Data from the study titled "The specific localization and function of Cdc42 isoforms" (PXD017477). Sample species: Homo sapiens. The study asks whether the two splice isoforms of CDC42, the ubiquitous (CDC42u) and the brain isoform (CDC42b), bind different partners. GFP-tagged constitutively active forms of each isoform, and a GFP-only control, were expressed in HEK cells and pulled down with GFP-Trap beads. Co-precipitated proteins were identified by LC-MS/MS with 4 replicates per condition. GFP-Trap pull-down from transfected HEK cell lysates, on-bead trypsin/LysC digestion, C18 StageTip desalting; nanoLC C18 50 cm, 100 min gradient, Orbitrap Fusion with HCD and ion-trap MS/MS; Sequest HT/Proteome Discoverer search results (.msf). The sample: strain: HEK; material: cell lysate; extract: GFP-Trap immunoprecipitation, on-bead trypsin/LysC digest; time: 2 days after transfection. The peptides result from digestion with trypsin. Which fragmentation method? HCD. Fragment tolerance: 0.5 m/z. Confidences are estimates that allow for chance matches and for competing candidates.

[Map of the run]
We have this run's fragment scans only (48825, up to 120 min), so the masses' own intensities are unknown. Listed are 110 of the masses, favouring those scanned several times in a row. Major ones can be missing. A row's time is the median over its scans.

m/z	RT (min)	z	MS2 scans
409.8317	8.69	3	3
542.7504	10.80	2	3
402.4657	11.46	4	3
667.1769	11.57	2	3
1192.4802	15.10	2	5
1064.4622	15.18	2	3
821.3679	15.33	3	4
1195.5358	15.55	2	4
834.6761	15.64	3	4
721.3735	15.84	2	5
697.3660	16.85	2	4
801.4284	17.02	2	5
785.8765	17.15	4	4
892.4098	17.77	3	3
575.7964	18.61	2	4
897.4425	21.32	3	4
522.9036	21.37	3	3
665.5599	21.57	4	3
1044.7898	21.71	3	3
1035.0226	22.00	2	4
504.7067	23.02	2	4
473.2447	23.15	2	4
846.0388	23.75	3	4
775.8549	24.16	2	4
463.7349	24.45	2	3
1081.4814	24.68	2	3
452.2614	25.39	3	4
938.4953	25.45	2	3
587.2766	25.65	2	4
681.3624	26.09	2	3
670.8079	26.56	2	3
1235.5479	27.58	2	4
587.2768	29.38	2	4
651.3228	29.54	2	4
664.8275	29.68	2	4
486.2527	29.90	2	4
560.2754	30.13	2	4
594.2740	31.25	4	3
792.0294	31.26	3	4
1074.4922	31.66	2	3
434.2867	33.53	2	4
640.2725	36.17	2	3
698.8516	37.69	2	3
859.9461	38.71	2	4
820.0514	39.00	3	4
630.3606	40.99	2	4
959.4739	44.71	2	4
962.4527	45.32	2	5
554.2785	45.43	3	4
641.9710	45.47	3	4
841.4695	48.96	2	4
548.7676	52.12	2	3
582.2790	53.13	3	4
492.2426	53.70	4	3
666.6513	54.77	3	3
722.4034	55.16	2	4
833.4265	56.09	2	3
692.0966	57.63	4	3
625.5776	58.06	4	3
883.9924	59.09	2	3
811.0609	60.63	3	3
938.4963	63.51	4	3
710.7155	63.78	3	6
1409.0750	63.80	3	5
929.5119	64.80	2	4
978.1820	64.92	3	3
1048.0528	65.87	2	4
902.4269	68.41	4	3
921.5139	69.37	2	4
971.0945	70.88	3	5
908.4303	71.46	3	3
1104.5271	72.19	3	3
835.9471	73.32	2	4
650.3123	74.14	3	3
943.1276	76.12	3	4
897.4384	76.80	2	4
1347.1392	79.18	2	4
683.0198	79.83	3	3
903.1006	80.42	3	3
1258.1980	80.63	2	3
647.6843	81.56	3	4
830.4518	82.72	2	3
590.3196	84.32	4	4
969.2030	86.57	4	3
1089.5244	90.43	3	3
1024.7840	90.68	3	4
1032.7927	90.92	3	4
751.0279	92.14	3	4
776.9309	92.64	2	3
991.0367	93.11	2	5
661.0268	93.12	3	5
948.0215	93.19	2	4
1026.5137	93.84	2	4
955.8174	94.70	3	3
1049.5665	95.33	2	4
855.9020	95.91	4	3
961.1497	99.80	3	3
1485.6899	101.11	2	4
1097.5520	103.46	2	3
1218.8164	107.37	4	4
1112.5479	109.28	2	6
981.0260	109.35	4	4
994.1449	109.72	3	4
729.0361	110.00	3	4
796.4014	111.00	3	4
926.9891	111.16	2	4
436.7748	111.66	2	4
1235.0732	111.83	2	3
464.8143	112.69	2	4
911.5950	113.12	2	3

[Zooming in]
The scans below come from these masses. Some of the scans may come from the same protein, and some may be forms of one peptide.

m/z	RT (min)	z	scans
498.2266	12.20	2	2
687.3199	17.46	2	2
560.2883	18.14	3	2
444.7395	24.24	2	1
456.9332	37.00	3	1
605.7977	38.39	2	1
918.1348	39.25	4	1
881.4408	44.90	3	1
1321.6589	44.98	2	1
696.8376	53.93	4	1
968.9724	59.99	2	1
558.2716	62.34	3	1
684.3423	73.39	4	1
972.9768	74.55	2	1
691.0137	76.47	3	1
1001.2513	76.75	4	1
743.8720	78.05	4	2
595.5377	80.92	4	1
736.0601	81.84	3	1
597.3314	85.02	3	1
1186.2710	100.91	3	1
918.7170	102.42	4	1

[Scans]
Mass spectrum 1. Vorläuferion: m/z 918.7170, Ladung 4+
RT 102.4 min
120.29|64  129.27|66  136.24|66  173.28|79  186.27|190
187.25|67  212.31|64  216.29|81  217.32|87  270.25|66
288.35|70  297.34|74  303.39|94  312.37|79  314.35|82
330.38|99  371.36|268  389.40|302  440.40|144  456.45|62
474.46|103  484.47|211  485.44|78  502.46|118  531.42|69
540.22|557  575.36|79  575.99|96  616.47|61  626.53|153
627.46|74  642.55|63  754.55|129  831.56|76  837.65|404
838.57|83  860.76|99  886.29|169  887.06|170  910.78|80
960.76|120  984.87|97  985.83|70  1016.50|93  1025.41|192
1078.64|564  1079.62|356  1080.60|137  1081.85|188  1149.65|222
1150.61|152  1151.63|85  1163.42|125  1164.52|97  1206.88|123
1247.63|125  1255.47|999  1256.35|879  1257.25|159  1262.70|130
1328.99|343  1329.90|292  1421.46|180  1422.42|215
Fragment annotation:
303.39,y3
440.40,y4
626.53,y5
754.55,y6
1078.64,y9
540.22,y9++
1149.65,y10
575.36,y10++
1262.70,y11
860.76,y15++
960.76,y17++
1025.41,y18++
1081.85,y19++
1163.42,y20++
1206.88,y21++
1255.47,y22++
1328.99,y23++
886.29,y23+++
1421.46,y25++
173.28,b2
288.35,b3
389.40,b4
502.46,b5
616.47,b6
831.56,b8
1016.50,b10
270.25,b3-H2O
371.36,b4-H2O
484.47,b5-H2O
474.46,a5
120.29,immonium F
136.24,immonium Y
485.44,b5-H2O iso1
627.46,y5 iso1
1079.62,y9 iso1
1150.61,y10 iso1
Top candidate: ATDTINSQGQFPSYLETVTKDILAPNLQWHAGR
Estimated confidence: 99%
Source protein: Dynein axonemal assembly factor 5 (DNAAF5, Q86Y56)

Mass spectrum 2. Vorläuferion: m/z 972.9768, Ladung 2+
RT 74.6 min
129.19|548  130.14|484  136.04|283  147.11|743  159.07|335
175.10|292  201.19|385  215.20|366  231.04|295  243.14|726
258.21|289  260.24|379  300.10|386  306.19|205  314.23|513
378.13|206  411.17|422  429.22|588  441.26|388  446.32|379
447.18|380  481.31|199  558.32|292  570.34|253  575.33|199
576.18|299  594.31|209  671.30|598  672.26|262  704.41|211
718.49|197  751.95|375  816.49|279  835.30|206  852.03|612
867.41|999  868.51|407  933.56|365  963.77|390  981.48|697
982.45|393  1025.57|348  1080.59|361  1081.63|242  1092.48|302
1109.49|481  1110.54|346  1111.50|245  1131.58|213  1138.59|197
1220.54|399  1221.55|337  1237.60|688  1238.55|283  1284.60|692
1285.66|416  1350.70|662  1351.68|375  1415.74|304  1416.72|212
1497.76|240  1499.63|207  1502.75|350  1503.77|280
Fragment annotation:
147.11,y1
260.24,y2
446.32,y3
575.33,y4
704.41,y5
933.56,y7
1080.59,y8
1284.60,y10
1415.74,y11
1502.75,y12
751.95,y12++
816.49,y13++
852.03,y14++
243.14,b2
314.23,b3
718.49,b7
1499.63,b13
129.19,y1-H2O
558.32,y4-NH3
215.20,a2
963.77,parent-H2O++
159.07,immonium W
1081.63,y8 iso1
1285.66,y10 iso1
1416.72,y11 iso1
1503.77,y12 iso1
Top candidate: LEAESMGFFTKEEWLK
Estimated confidence: 99%
Source protein: DCN1-like protein 5 (DCUN1D5, Q9BTE7)

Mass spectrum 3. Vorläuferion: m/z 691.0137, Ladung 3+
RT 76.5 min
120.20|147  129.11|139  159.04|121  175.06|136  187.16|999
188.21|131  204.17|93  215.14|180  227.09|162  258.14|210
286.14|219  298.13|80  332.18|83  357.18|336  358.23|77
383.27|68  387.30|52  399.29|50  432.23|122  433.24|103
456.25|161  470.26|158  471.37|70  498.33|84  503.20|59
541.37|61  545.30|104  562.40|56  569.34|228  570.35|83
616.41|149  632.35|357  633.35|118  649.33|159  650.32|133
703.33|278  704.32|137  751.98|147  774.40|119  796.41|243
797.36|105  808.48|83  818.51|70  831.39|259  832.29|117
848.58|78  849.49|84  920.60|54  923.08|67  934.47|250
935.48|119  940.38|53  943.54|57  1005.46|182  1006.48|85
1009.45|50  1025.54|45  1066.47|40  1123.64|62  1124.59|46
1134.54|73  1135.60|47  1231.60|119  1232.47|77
Fragment annotation:
175.06,y1
432.23,y3
545.30,y4
632.35,y5
703.33,y6
774.40,y7
831.39,y8
934.47,y9
1005.46,y10
503.20,y10++
1134.54,y11
1231.60,y12
616.41,y12++
751.98,y15++
808.48,y16++
286.14,b2
357.18,b3
456.25,b4
569.34,b5
1066.47,b10
649.33,b13++
258.14,a2
541.37,a5
159.04,immonium W
358.23,b3 iso1
570.35,b5 iso1
633.35,y5 iso1
704.32,y6 iso1
832.29,y8 iso1
935.48,y9 iso1
1006.48,y10 iso1
1135.60,y11 iso1
1232.47,y12 iso1
Top candidate: VWAVLPSSPEACGAASLQER
Estimated confidence: 90%
Source protein: Iron-sulfur cluster assembly factor IBA57, mitochondrial (IBA57, Q5T440)

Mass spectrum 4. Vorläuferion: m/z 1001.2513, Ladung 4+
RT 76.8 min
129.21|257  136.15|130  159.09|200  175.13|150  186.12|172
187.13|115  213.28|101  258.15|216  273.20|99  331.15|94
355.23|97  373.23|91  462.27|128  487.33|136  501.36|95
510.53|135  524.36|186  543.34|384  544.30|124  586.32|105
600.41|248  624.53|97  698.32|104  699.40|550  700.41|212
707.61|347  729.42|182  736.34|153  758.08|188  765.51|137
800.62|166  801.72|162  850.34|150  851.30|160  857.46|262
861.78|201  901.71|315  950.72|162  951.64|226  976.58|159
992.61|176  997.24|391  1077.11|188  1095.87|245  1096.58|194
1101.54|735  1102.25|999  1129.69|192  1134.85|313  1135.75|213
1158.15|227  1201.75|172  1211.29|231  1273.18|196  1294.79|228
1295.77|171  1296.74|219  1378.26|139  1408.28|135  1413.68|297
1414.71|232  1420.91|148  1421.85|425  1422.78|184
Fragment annotation:
175.13,y1
543.34,y5
729.42,y6
857.46,y7
1413.68,y12
707.61,y12++
800.62,y13++
901.71,y15++
1158.15,y19++
1101.54,y27+++
1134.85,y28+++
487.33,b5
600.41,b6
699.40,b7
524.36,b10++
624.53,b12++
1201.75,b21++
1294.79,b22++
355.23,b4-NH3
136.15,immonium Y
159.09,immonium W
544.30,y5 iso1
700.41,b7 iso1
1414.71,y12 iso1
Top candidate: VSGKDLVPNHLSYYLYNHVAMWPEQSDKWPTAVR as its M+1 isotope
Estimated confidence: 75%
Other contenders: VSGKDLVPNHLSYYLYN(+0.98)HVAMWPEQSDKWPTAVR [5%]; VSGKDLVPNHLSYYLYNHVAMWPEQ(+0.98)SDKWPTAVR [5%]
Source protein: Leucine--tRNA ligase, cytoplasmic (LARS1, Q9P2J5)

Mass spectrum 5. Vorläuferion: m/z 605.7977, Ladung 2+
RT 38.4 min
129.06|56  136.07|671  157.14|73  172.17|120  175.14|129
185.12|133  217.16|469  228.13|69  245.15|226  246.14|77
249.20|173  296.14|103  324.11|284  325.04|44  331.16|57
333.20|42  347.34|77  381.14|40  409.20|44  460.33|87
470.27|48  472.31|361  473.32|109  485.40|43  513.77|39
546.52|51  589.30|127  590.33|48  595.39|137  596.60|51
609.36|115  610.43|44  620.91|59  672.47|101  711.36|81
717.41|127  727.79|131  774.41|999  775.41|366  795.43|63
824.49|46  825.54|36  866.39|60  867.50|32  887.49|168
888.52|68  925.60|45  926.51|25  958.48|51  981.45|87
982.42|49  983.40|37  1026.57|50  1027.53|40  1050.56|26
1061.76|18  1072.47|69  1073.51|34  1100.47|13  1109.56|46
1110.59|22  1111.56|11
Fragment annotation:
175.14,y1
246.14,y2
347.34,y3
460.33,y4
589.30,y5
717.41,y6
774.41,y7
887.49,y8
1050.56,y9
324.11,b3
157.14,y1-H2O
228.13,y2-H2O
296.14,a3
409.20,a4
136.07,immonium Y
590.33,y5 iso1
775.41,y7 iso1
888.52,y8 iso1
Top candidate: GCYIGQELTAR
Estimated confidence: 90%
Source protein: Iron-sulfur cluster assembly factor IBA57, mitochondrial (IBA57, Q5T440)

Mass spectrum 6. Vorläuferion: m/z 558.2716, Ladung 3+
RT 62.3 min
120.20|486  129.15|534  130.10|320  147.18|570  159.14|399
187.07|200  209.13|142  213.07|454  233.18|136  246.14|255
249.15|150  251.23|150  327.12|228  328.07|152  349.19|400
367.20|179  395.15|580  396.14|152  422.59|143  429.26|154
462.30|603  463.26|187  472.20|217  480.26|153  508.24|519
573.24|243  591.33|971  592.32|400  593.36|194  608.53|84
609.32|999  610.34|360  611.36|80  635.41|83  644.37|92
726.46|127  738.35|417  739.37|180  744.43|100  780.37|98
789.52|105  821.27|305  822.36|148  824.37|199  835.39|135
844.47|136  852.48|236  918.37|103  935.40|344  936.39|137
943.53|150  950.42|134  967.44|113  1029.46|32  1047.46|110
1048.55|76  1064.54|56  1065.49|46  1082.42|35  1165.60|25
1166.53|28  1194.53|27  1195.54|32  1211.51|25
Fragment annotation:
147.18,y1
246.14,y2
349.19,y3
462.30,y4
591.33,y5
738.35,y6
852.48,y7
967.44,y8
1064.54,y9
1165.60,y10
187.07,b2
395.15,b4
508.24,b5
609.32,b6
821.27,b8
935.40,b9
1082.42,b10
1211.51,b11
129.15,y1-H2O
573.24,y5-H2O
835.39,y7-NH3
950.42,y8-NH3
1047.46,y9-NH3
918.37,b9-NH3
1194.53,b11-NH3
159.14,a2
367.20,a4
480.26,a5
120.20,immonium F
396.14,b4 iso1
463.26,y4 iso1
592.32,y5 iso1
610.34,b6 iso1
739.37,y6 iso1
822.36,b8 iso1
936.39,b9 iso1
1048.55,y9-NH3 iso1
Top candidate: DAAHITPDNFELCVK
Estimated confidence: 90%
Source protein: Golgi-specific brefeldin A-resistance guanine nucleotide exchange factor 1 (GBF1, Q92538)

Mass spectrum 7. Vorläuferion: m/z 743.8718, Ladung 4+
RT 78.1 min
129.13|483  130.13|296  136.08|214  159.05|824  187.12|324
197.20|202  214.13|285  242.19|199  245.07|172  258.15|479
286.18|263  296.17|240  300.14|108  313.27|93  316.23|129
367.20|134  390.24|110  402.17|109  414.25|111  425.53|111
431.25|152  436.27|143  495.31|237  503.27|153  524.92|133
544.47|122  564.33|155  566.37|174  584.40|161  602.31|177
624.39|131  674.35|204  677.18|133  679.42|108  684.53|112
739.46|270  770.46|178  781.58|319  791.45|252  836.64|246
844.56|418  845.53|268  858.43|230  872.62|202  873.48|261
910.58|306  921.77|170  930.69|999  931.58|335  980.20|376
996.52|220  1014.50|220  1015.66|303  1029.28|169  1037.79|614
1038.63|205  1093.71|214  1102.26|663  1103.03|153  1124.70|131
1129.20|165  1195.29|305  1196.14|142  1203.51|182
Fragment annotation:
390.24,y3
503.27,y4
624.39,y10++
781.58,y12++
930.69,y15++
980.20,y16++
1037.79,y17++
1102.26,y18++
1195.29,y19++
242.19,b2
313.27,b3
584.40,b6
770.46,b7
1014.50,b9
129.13,y1-H2O
245.07,y2-NH3
296.17,b3-NH3
367.20,b4-NH3
566.37,b6-H2O
996.52,b9-H2O
214.13,a2
739.46,parent-H2O++++
159.05,immonium W
Top candidate: QLAASLWEDVGLQWQKENEEDLKDK
Estimated confidence: 99%
Source protein: Dynein axonemal assembly factor 5 (DNAAF5, Q86Y56)

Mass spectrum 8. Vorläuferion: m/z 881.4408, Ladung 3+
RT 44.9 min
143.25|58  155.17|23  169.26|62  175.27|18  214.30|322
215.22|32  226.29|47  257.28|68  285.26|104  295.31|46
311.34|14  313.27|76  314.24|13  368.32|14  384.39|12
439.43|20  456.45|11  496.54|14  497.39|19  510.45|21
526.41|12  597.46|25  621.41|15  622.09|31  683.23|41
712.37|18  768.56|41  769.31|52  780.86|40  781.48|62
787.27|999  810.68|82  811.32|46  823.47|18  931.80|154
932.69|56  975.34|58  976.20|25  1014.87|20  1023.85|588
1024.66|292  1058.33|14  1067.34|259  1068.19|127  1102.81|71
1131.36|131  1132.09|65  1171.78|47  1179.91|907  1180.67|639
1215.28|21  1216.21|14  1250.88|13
Fragment annotation:
768.56,y15++
931.80,y19++
975.34,y20++
1023.85,y21++
1067.34,y22++
1131.36,y24++
1179.91,y25++
1215.28,y26++
810.68,y26+++
143.25,b2
214.30,b3
285.26,b4
510.45,b7
597.46,b8
781.48,b10
257.28,a4
Top candidate: AAAAPGASPSPGGDAAWSEAGPGPRPLAR
Estimated confidence: 90%
Source protein: DNA mismatch repair protein Msh6 (MSH6, P52701)

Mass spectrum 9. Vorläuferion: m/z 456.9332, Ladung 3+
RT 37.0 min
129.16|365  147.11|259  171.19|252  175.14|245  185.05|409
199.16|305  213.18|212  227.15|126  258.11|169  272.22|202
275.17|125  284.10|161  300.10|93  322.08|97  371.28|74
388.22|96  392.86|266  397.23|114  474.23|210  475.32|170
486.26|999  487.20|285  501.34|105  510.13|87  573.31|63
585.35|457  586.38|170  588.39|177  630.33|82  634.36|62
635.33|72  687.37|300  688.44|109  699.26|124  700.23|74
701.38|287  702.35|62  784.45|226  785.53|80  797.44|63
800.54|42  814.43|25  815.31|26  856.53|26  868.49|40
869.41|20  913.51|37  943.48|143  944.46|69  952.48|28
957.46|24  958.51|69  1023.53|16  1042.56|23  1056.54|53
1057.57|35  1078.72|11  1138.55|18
Fragment annotation:
147.11,y1
275.17,y2
388.22,y3
501.34,y4
630.33,y5
687.37,y6
784.45,y7
392.86,y7++
371.28,b3
486.26,b4
585.35,b5
868.49,b8
129.16,y1-H2O
258.11,y2-NH3
487.20,b4 iso1
586.38,b5 iso1
688.44,y6 iso1
785.53,y7 iso1
869.41,b8 iso1
Top candidate: LRTDVPGELLQK
Estimated confidence: 99%
Source protein: DNA repair protein XRCC3 (XRCC3, O43542)

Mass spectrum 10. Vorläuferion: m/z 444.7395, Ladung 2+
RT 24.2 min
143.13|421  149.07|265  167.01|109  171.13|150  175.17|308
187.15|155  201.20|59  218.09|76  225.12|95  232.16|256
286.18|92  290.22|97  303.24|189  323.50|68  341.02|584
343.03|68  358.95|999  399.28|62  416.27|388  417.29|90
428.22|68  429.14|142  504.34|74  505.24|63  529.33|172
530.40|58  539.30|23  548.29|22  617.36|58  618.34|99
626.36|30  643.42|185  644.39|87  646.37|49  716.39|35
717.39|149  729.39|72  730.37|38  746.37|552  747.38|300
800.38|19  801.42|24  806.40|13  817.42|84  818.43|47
Fragment annotation:
175.17,y1
303.24,y2
416.27,y3
529.33,y4
643.42,y5
746.37,y6
817.42,y7
143.13,b2
286.18,y2-NH3
399.28,y3-NH3
626.36,y5-NH3
729.39,y6-NH3
800.38,y7-NH3
343.03,b4-NH3
218.09,a3
417.29,y3 iso1
530.40,y4 iso1
644.39,y5 iso1
730.37,y6-NH3 iso1
747.38,y6 iso1
818.43,y7 iso1
Top candidate: AACNLLQR
Estimated confidence: 90%
Source protein: ATP-dependent 6-phosphofructokinase, platelet type (PFKP, Q01813)

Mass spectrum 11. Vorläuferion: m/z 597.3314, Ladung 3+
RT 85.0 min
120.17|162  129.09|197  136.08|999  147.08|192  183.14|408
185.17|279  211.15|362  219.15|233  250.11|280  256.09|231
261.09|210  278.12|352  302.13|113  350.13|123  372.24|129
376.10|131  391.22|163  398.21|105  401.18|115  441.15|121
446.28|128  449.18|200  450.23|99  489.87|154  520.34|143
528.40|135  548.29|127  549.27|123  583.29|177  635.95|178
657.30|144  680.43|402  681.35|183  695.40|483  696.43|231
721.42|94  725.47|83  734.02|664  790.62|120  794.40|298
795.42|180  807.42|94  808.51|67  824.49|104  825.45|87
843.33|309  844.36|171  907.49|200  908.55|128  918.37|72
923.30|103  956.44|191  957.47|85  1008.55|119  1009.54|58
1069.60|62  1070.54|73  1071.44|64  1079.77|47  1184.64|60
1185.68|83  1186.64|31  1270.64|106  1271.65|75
Fragment annotation:
391.22,y3
528.40,y4
657.30,y5
843.33,y6
956.44,y7
1069.60,y8
1270.64,y10
635.95,y10++
734.02,y12++
489.87,y12+++
790.62,y13++
211.15,b2
520.34,b5
721.42,b7
183.14,a2
844.36,y6 iso1
957.47,y7 iso1
1271.65,y10 iso1
Top candidate: IPLPVSNILWEHCIR
Estimated confidence: 90%
Source protein: Syndetin (VPS50, Q96JG6)

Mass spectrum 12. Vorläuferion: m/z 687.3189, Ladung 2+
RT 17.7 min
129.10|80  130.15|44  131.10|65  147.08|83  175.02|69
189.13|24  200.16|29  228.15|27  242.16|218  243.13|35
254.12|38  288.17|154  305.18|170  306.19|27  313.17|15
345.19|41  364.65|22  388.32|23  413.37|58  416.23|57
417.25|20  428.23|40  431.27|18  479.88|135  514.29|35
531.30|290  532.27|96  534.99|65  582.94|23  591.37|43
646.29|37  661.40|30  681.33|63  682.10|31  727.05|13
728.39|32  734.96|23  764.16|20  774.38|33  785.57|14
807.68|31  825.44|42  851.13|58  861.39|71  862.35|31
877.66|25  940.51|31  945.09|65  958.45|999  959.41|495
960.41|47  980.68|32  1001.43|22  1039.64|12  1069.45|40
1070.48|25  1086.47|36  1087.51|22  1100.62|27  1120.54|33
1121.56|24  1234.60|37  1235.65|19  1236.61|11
Fragment annotation:
306.19,y2
531.30,y4
646.29,y5
774.38,y6
861.39,y7
958.45,y8
479.88,y8++
1086.47,y9
175.02,b2
288.17,b3
728.39,b7
514.29,y4-NH3
1069.45,y9-NH3
825.44,b8-H2O
147.08,a2
532.27,y4 iso1
862.35,y7 iso1
959.41,y8 iso1
1070.48,y9-NH3 iso1
1087.51,y9 iso1
Top candidate: ACLQPSQDPQMR
Estimated confidence: 90%
Source protein: Dynein axonemal assembly factor 5 (DNAAF5, Q86Y56)

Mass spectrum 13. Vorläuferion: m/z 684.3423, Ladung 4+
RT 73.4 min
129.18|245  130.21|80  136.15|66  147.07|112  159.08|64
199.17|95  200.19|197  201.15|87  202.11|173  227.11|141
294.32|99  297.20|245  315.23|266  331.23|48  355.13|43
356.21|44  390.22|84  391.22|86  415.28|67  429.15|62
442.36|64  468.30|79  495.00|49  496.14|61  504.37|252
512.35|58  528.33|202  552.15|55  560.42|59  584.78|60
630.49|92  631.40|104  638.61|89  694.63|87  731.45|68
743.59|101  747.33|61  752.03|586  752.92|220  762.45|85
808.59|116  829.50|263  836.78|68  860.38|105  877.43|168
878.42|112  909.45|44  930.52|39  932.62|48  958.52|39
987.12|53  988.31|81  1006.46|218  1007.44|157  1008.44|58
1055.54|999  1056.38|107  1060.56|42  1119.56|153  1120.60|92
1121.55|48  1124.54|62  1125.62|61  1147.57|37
Fragment annotation:
147.07,y1
331.23,y3
468.30,y4
631.40,y5
762.45,y6
877.43,y7
1006.46,y8
1119.56,y9
560.42,y9++
356.21,b3
512.35,b5
630.49,b12++
694.63,b13++
752.03,b14++
808.59,b15++
987.12,b18++
129.18,y1-H2O
860.38,y7-NH3
200.19,a2
136.15,immonium Y
878.42,y7 iso1
1007.44,y8 iso1
1120.60,y9 iso1
Top candidate: NLKGVNGGKDFEQDILEDMYHAIK
Estimated confidence: 98%
Source protein: Golgi-specific brefeldin A-resistance guanine nucleotide exchange factor 1 (GBF1, Q92538)

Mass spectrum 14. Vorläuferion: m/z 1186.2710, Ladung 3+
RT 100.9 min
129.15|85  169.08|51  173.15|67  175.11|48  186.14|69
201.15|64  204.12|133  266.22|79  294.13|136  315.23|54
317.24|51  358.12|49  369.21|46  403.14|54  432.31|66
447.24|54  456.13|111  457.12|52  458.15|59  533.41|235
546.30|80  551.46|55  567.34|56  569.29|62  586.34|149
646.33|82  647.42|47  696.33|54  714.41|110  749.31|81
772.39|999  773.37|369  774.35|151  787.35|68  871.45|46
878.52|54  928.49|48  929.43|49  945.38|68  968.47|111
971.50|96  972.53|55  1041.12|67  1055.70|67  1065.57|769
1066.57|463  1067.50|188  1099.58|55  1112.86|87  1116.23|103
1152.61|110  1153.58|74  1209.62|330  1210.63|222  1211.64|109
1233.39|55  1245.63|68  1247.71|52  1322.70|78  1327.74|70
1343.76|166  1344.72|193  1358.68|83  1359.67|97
Fragment annotation:
204.12,y2
317.24,y3
432.31,y4
546.30,y5
772.39,y7
968.47,y9
1065.57,y10
533.41,y10++
1152.61,y11
1209.62,y12
1322.70,y13
929.43,y18++
971.50,y28+++
201.15,b2
403.14,b4
646.33,b6
1245.63,b11
1358.68,b12
1343.76,b26++
129.15,y1-H2O
186.14,y2-H2O
173.15,a2
773.37,y7 iso1
1066.57,y10 iso1
1153.58,y11 iso1
1210.63,y12 iso1
Top candidate: SICVDQNKPLFITAGLDSFGQIGSPPVPENDIGK
Estimated confidence: 90%
Source protein: Cytoplasmic dynein 2 light intermediate chain 1 (DYNC2LI1, Q8TCX1)

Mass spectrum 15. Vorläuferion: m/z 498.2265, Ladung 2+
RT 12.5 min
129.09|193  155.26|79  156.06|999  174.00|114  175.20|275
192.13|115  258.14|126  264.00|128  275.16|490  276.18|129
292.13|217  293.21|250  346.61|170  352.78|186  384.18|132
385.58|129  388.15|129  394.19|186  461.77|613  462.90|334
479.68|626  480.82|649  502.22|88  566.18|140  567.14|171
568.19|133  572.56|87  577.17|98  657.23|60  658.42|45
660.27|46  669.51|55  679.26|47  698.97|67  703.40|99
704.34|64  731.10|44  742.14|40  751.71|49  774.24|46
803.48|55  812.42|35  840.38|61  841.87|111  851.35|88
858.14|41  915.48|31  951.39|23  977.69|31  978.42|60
Fragment annotation: no assignments
Top candidate: unassigned

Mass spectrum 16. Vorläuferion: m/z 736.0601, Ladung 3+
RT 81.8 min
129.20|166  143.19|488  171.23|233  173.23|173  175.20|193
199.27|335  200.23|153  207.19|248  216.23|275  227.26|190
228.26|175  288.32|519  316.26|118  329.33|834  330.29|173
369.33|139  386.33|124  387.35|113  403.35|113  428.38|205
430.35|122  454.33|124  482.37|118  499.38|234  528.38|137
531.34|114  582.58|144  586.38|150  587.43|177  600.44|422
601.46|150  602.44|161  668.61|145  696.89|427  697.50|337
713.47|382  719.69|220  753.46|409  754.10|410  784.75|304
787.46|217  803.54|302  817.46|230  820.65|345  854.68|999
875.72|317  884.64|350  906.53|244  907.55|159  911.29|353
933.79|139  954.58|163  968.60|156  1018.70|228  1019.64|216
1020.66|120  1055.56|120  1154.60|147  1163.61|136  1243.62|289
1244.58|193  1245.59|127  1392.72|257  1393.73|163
Fragment annotation:
403.35,y7++
906.53,y8
1163.61,y11
582.58,y11++
668.61,y13++
1392.72,y14
696.89,y14++
753.46,y15++
854.68,y17++
911.29,y18++
1018.70,y20++
171.23,b2
386.33,b4
499.38,b5
602.44,b6
129.20,y1-H2O
787.46,y7-H2O
482.37,b5-NH3
143.19,a2
907.55,y8 iso1
1393.73,y14 iso1
Top candidate: GITNLCVIGGDGSLTGANLFRK
Estimated confidence: 90%
Source protein: ATP-dependent 6-phosphofructokinase, platelet type (PFKP, Q01813)

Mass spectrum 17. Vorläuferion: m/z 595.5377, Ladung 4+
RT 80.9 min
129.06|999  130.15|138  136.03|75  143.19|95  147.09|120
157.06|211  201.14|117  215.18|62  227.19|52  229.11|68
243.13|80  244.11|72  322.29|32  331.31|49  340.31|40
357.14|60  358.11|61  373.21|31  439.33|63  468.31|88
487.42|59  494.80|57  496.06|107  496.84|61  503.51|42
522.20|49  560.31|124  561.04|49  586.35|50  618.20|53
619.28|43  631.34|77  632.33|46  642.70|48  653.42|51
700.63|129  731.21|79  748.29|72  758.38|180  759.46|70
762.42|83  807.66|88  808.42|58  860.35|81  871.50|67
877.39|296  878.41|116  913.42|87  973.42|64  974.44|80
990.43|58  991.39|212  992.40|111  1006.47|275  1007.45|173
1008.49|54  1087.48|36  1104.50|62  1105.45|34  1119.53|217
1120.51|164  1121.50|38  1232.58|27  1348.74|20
Against scan 13, the neutral mass is about 355.22 Da lighter. Recurring here: that scan's y3, y4, y5, y6, y7, y8, y9 and y9++. Moved by the same mass: that scan's b5 to 157.06 (b2 here).
Fragment annotation:
147.09,y1
331.31,y3
468.31,y4
631.34,y5
762.42,y6
877.39,y7
439.33,y7++
1006.47,y8
1119.53,y9
560.31,y9++
1232.58,y10
157.06,b2
860.35,y7-NH3
758.38,b8-NH3
357.14,a5
129.06,a2 or y1-H2O
243.13,a3 or y2-NH3
136.03,immonium Y
759.46,b8-NH3 iso1
878.41,y7 iso1
1007.45,y8 iso1
1120.51,y9 iso1
Top candidate: GVNGGKDFEQDILEDMYHAIK
Estimated confidence: 99%
Source protein: Golgi-specific brefeldin A-resistance guanine nucleotide exchange factor 1 (GBF1, Q92538)

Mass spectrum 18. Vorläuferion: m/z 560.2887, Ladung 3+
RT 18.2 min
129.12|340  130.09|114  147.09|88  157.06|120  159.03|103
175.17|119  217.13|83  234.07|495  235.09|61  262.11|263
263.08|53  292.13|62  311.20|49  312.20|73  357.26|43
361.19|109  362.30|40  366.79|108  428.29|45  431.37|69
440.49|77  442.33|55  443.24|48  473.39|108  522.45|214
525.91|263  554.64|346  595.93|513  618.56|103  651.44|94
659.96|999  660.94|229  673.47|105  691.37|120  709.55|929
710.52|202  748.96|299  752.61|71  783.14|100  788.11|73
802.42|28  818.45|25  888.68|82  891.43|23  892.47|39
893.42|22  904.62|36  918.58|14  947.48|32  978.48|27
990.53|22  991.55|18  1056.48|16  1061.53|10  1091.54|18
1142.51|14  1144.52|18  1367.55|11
Fragment annotation:
175.17,y1
366.79,y6++
431.37,y7++
990.53,y8
1061.53,y9
595.93,y10++
659.96,y11++
440.49,y11+++
709.55,y12++
473.39,y12+++
783.14,y13++
262.11,b2
361.19,b3
818.45,b7
947.48,b8
157.06,y1-H2O
428.29,y3-NH3
234.07,a2
554.64,parent-H2O+++
991.55,y8 iso1
Top candidate: NFVKEAEEISSNRR
Estimated confidence: 99%
Source protein: Conserved oligomeric Golgi complex subunit 8 (COG8, Q96MW5)

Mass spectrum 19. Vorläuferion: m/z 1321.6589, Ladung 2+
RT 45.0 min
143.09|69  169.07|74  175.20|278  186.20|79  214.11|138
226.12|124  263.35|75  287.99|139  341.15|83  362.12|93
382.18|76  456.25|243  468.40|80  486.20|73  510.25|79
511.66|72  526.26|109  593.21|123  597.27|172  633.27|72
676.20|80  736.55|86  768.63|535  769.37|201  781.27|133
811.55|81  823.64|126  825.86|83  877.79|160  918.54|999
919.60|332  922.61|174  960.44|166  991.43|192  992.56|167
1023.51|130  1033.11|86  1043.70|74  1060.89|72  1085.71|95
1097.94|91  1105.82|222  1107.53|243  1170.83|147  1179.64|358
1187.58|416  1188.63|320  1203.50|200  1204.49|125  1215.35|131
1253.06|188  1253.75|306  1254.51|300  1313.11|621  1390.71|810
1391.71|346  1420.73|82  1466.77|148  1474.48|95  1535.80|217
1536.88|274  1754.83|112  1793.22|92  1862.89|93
Same neutral mass as scan 8, at another charge and at about the same time. Recurring here: scan 8's b3, b7, b8, b10, y15++, y21++, y25++ and y26++.
Fragment annotation:
175.20,y1
456.25,y4
991.43,y10
1535.80,y15
768.63,y15++
825.86,y16++
1023.51,y21++
1179.64,y25++
1215.35,y26++
143.09,b2
214.11,b3
382.18,b5
510.25,b7
597.27,b8
781.27,b10
1107.53,b14
341.15,y3-H2O
922.61,y19-H2O++
676.20,b9-H2O
186.20,a3
1313.11,parent-H2O++
Top candidate: AAAAPGASPSPGGDAAWSEAGPGPRPLAR
Estimated confidence: 90%
Source protein: DNA mismatch repair protein Msh6 (MSH6, P52701)

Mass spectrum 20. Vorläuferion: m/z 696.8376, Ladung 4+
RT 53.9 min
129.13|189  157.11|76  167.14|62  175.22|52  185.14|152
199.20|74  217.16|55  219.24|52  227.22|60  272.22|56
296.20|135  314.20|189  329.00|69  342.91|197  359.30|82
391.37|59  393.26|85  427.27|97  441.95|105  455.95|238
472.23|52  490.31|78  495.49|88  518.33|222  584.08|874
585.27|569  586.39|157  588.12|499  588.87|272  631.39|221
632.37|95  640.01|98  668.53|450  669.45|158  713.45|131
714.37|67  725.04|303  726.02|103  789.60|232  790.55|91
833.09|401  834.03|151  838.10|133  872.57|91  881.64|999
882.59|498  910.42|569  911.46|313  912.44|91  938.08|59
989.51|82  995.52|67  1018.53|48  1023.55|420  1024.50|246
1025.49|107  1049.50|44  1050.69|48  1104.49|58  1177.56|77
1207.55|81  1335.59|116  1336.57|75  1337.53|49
Fragment annotation:
175.22,y1
272.22,y2
359.30,y3
713.45,y6
989.51,y8
495.49,y8++
1104.49,y9
640.01,y11++
1335.59,y12
725.04,y13++
833.09,y15++
881.64,y16++
588.12,y16+++
938.08,y17++
199.20,b2
393.26,b4
490.31,b5
342.91,b7++
391.37,b8++
910.42,b9
455.95,b9++
1023.55,b10
157.11,y1-H2O
872.57,y16-H2O++
472.23,b5-H2O
995.52,a10
668.53,y12++ or b13++
789.60,b16++ or y14++
1207.55,y10 or b12
714.37,y6 iso1
911.46,b9 iso1
1024.50,b10 iso1
Top candidate: TPGHPPPPEIPSELGACDFEKPESPR
Estimated confidence: 90%
Source protein: Golgi-specific brefeldin A-resistance guanine nucleotide exchange factor 1 (GBF1, Q92538)

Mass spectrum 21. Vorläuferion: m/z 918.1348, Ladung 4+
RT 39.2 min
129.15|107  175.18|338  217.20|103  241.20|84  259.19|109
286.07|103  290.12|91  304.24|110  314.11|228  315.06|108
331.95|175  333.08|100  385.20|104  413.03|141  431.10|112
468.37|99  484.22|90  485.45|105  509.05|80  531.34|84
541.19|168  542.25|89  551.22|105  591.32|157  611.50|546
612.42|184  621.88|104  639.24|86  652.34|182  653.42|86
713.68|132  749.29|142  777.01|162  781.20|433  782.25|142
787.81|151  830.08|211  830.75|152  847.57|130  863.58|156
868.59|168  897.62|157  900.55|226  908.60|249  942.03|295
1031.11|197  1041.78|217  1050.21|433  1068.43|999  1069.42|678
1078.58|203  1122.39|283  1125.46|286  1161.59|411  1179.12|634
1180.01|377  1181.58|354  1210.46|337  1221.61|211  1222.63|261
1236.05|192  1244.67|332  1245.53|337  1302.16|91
Fragment annotation:
175.18,y1
290.12,y2
551.22,y4
652.34,y5
781.20,y6
1068.43,y9
1181.58,y10
591.32,y10++
777.01,b12++
942.03,b16++
1050.21,b18++
1078.58,b19++
1122.39,b20++
1179.12,b21++
1244.67,b22++
830.08,b22+++
653.42,y5 iso1
782.25,y6 iso1
1069.42,y9 iso1
Top candidate: TMEWHEKHDNEDTASASEGSNMIGTEETNFDR as its M+1 isotope
Estimated confidence: 90%
Source protein: Syndetin (VPS50, Q96JG6)

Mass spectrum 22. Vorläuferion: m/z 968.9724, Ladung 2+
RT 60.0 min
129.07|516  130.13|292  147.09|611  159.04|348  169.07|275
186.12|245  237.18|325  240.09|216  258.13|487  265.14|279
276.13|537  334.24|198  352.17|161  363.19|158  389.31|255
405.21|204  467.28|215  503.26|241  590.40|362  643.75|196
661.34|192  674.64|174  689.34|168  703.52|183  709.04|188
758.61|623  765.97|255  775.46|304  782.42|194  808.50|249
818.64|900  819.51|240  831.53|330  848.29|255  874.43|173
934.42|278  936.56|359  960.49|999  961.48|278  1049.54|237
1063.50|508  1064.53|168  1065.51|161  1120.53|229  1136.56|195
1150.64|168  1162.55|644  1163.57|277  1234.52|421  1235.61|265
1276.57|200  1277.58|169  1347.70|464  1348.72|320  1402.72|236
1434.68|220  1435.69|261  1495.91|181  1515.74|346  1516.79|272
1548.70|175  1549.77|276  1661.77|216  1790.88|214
Fragment annotation:
147.09,y1
276.13,y2
389.31,y3
503.26,y4
590.40,y5
661.34,y6
775.46,y7
874.43,y8
1150.64,y10
703.52,y12++
818.64,y14++
934.42,b7
1063.50,b8
1162.55,b9
1276.57,b10
1347.70,b11
1434.68,b12
1548.70,b13
1661.77,b14
831.53,b14++
1790.88,b15
129.07,y1-H2O
258.13,y2-H2O
1064.53,b8 iso1
1163.57,b9 iso1
1277.58,b10 iso1
1348.72,b11 iso1
Top candidate: WDTERVFEVNASNLEK
Estimated confidence: 99%
Source protein: Leucine--tRNA ligase, cytoplasmic (LARS1, Q9P2J5)

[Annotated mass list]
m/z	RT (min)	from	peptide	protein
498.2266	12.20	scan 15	unassigned	-
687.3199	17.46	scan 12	ACLQPSQDPQMR	DNAAF5
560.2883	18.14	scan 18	NFVKEAEEISSNRR	COG8
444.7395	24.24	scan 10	AACNLLQR	PFKP
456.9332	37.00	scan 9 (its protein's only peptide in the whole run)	LRTDVPGELLQK	XRCC3 (rests on one peptide)
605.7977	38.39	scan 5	GCYIGQELTAR	IBA57
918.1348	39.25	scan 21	TMEWHEKHDNEDTASASEGSNMIGTEETNFDR as its M+1 isotope	VPS50
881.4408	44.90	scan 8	AAAAPGASPSPGGDAAWSEAGPGPRPLAR	MSH6
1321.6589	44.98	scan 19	AAAAPGASPSPGGDAAWSEAGPGPRPLAR	MSH6
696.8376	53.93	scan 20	TPGHPPPPEIPSELGACDFEKPESPR	GBF1
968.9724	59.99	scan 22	WDTERVFEVNASNLEK	LARS1
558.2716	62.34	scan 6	DAAHITPDNFELCVK	GBF1
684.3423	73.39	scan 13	NLKGVNGGKDFEQDILEDMYHAIK	GBF1
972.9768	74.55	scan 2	LEAESMGFFTKEEWLK	DCUN1D5
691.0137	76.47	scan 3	VWAVLPSSPEACGAASLQER	IBA57
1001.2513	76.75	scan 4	VSGKDLVPNHLSYYLYNHVAMWPEQSDKWPTAVR as its M+1 isotope (modification uncertain)	LARS1
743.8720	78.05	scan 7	QLAASLWEDVGLQWQKENEEDLKDK	DNAAF5
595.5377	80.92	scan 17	GVNGGKDFEQDILEDMYHAIK	GBF1
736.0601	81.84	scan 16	GITNLCVIGGDGSLTGANLFRK	PFKP
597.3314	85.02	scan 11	IPLPVSNILWEHCIR	VPS50
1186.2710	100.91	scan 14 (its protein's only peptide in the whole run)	SICVDQNKPLFITAGLDSFGQIGSPPVPENDIGK	DYNC2LI1 (rests on one peptide)
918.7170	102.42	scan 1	ATDTINSQGQFPSYLETVTKDILAPNLQWHAGR	DNAAF5

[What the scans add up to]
- Scans 1, 7 and 12: 3 peptides of Dynein axonemal assembly factor 5 (DNAAF5, Q86Y56). These scans cover residues 303-327, 611-622 and 636-668 of its 855 residues.
- Scans 3 and 5: 2 peptides of Iron-sulfur cluster assembly factor IBA57, mitochondrial (IBA57, Q5T440). These scans cover residues 159-178 and 258-268 of its 356 residues.
- Scans 4 and 22: 2 peptides of Leucine--tRNA ligase, cytoplasmic (LARS1, Q9P2J5). These scans cover residues 24-39 and 672-705 of its 1176 residues.
- Scans 6, 13, 17 and 20: 4 peptides of Golgi-specific brefeldin A-resistance guanine nucleotide exchange factor 1 (GBF1, Q92538). These scans cover residues 858-881, 1403-1417 and 1751-1776 of its 1860 residues.
- Scans 10 and 16: 2 peptides of ATP-dependent 6-phosphofructokinase, platelet type (PFKP, Q01813). These scans cover residues 110-139 of its 784 residues.
- Scans 11 and 21: 2 peptides of Syndetin (VPS50, Q96JG6). These scans cover residues 342-373 and 839-853 of its 964 residues.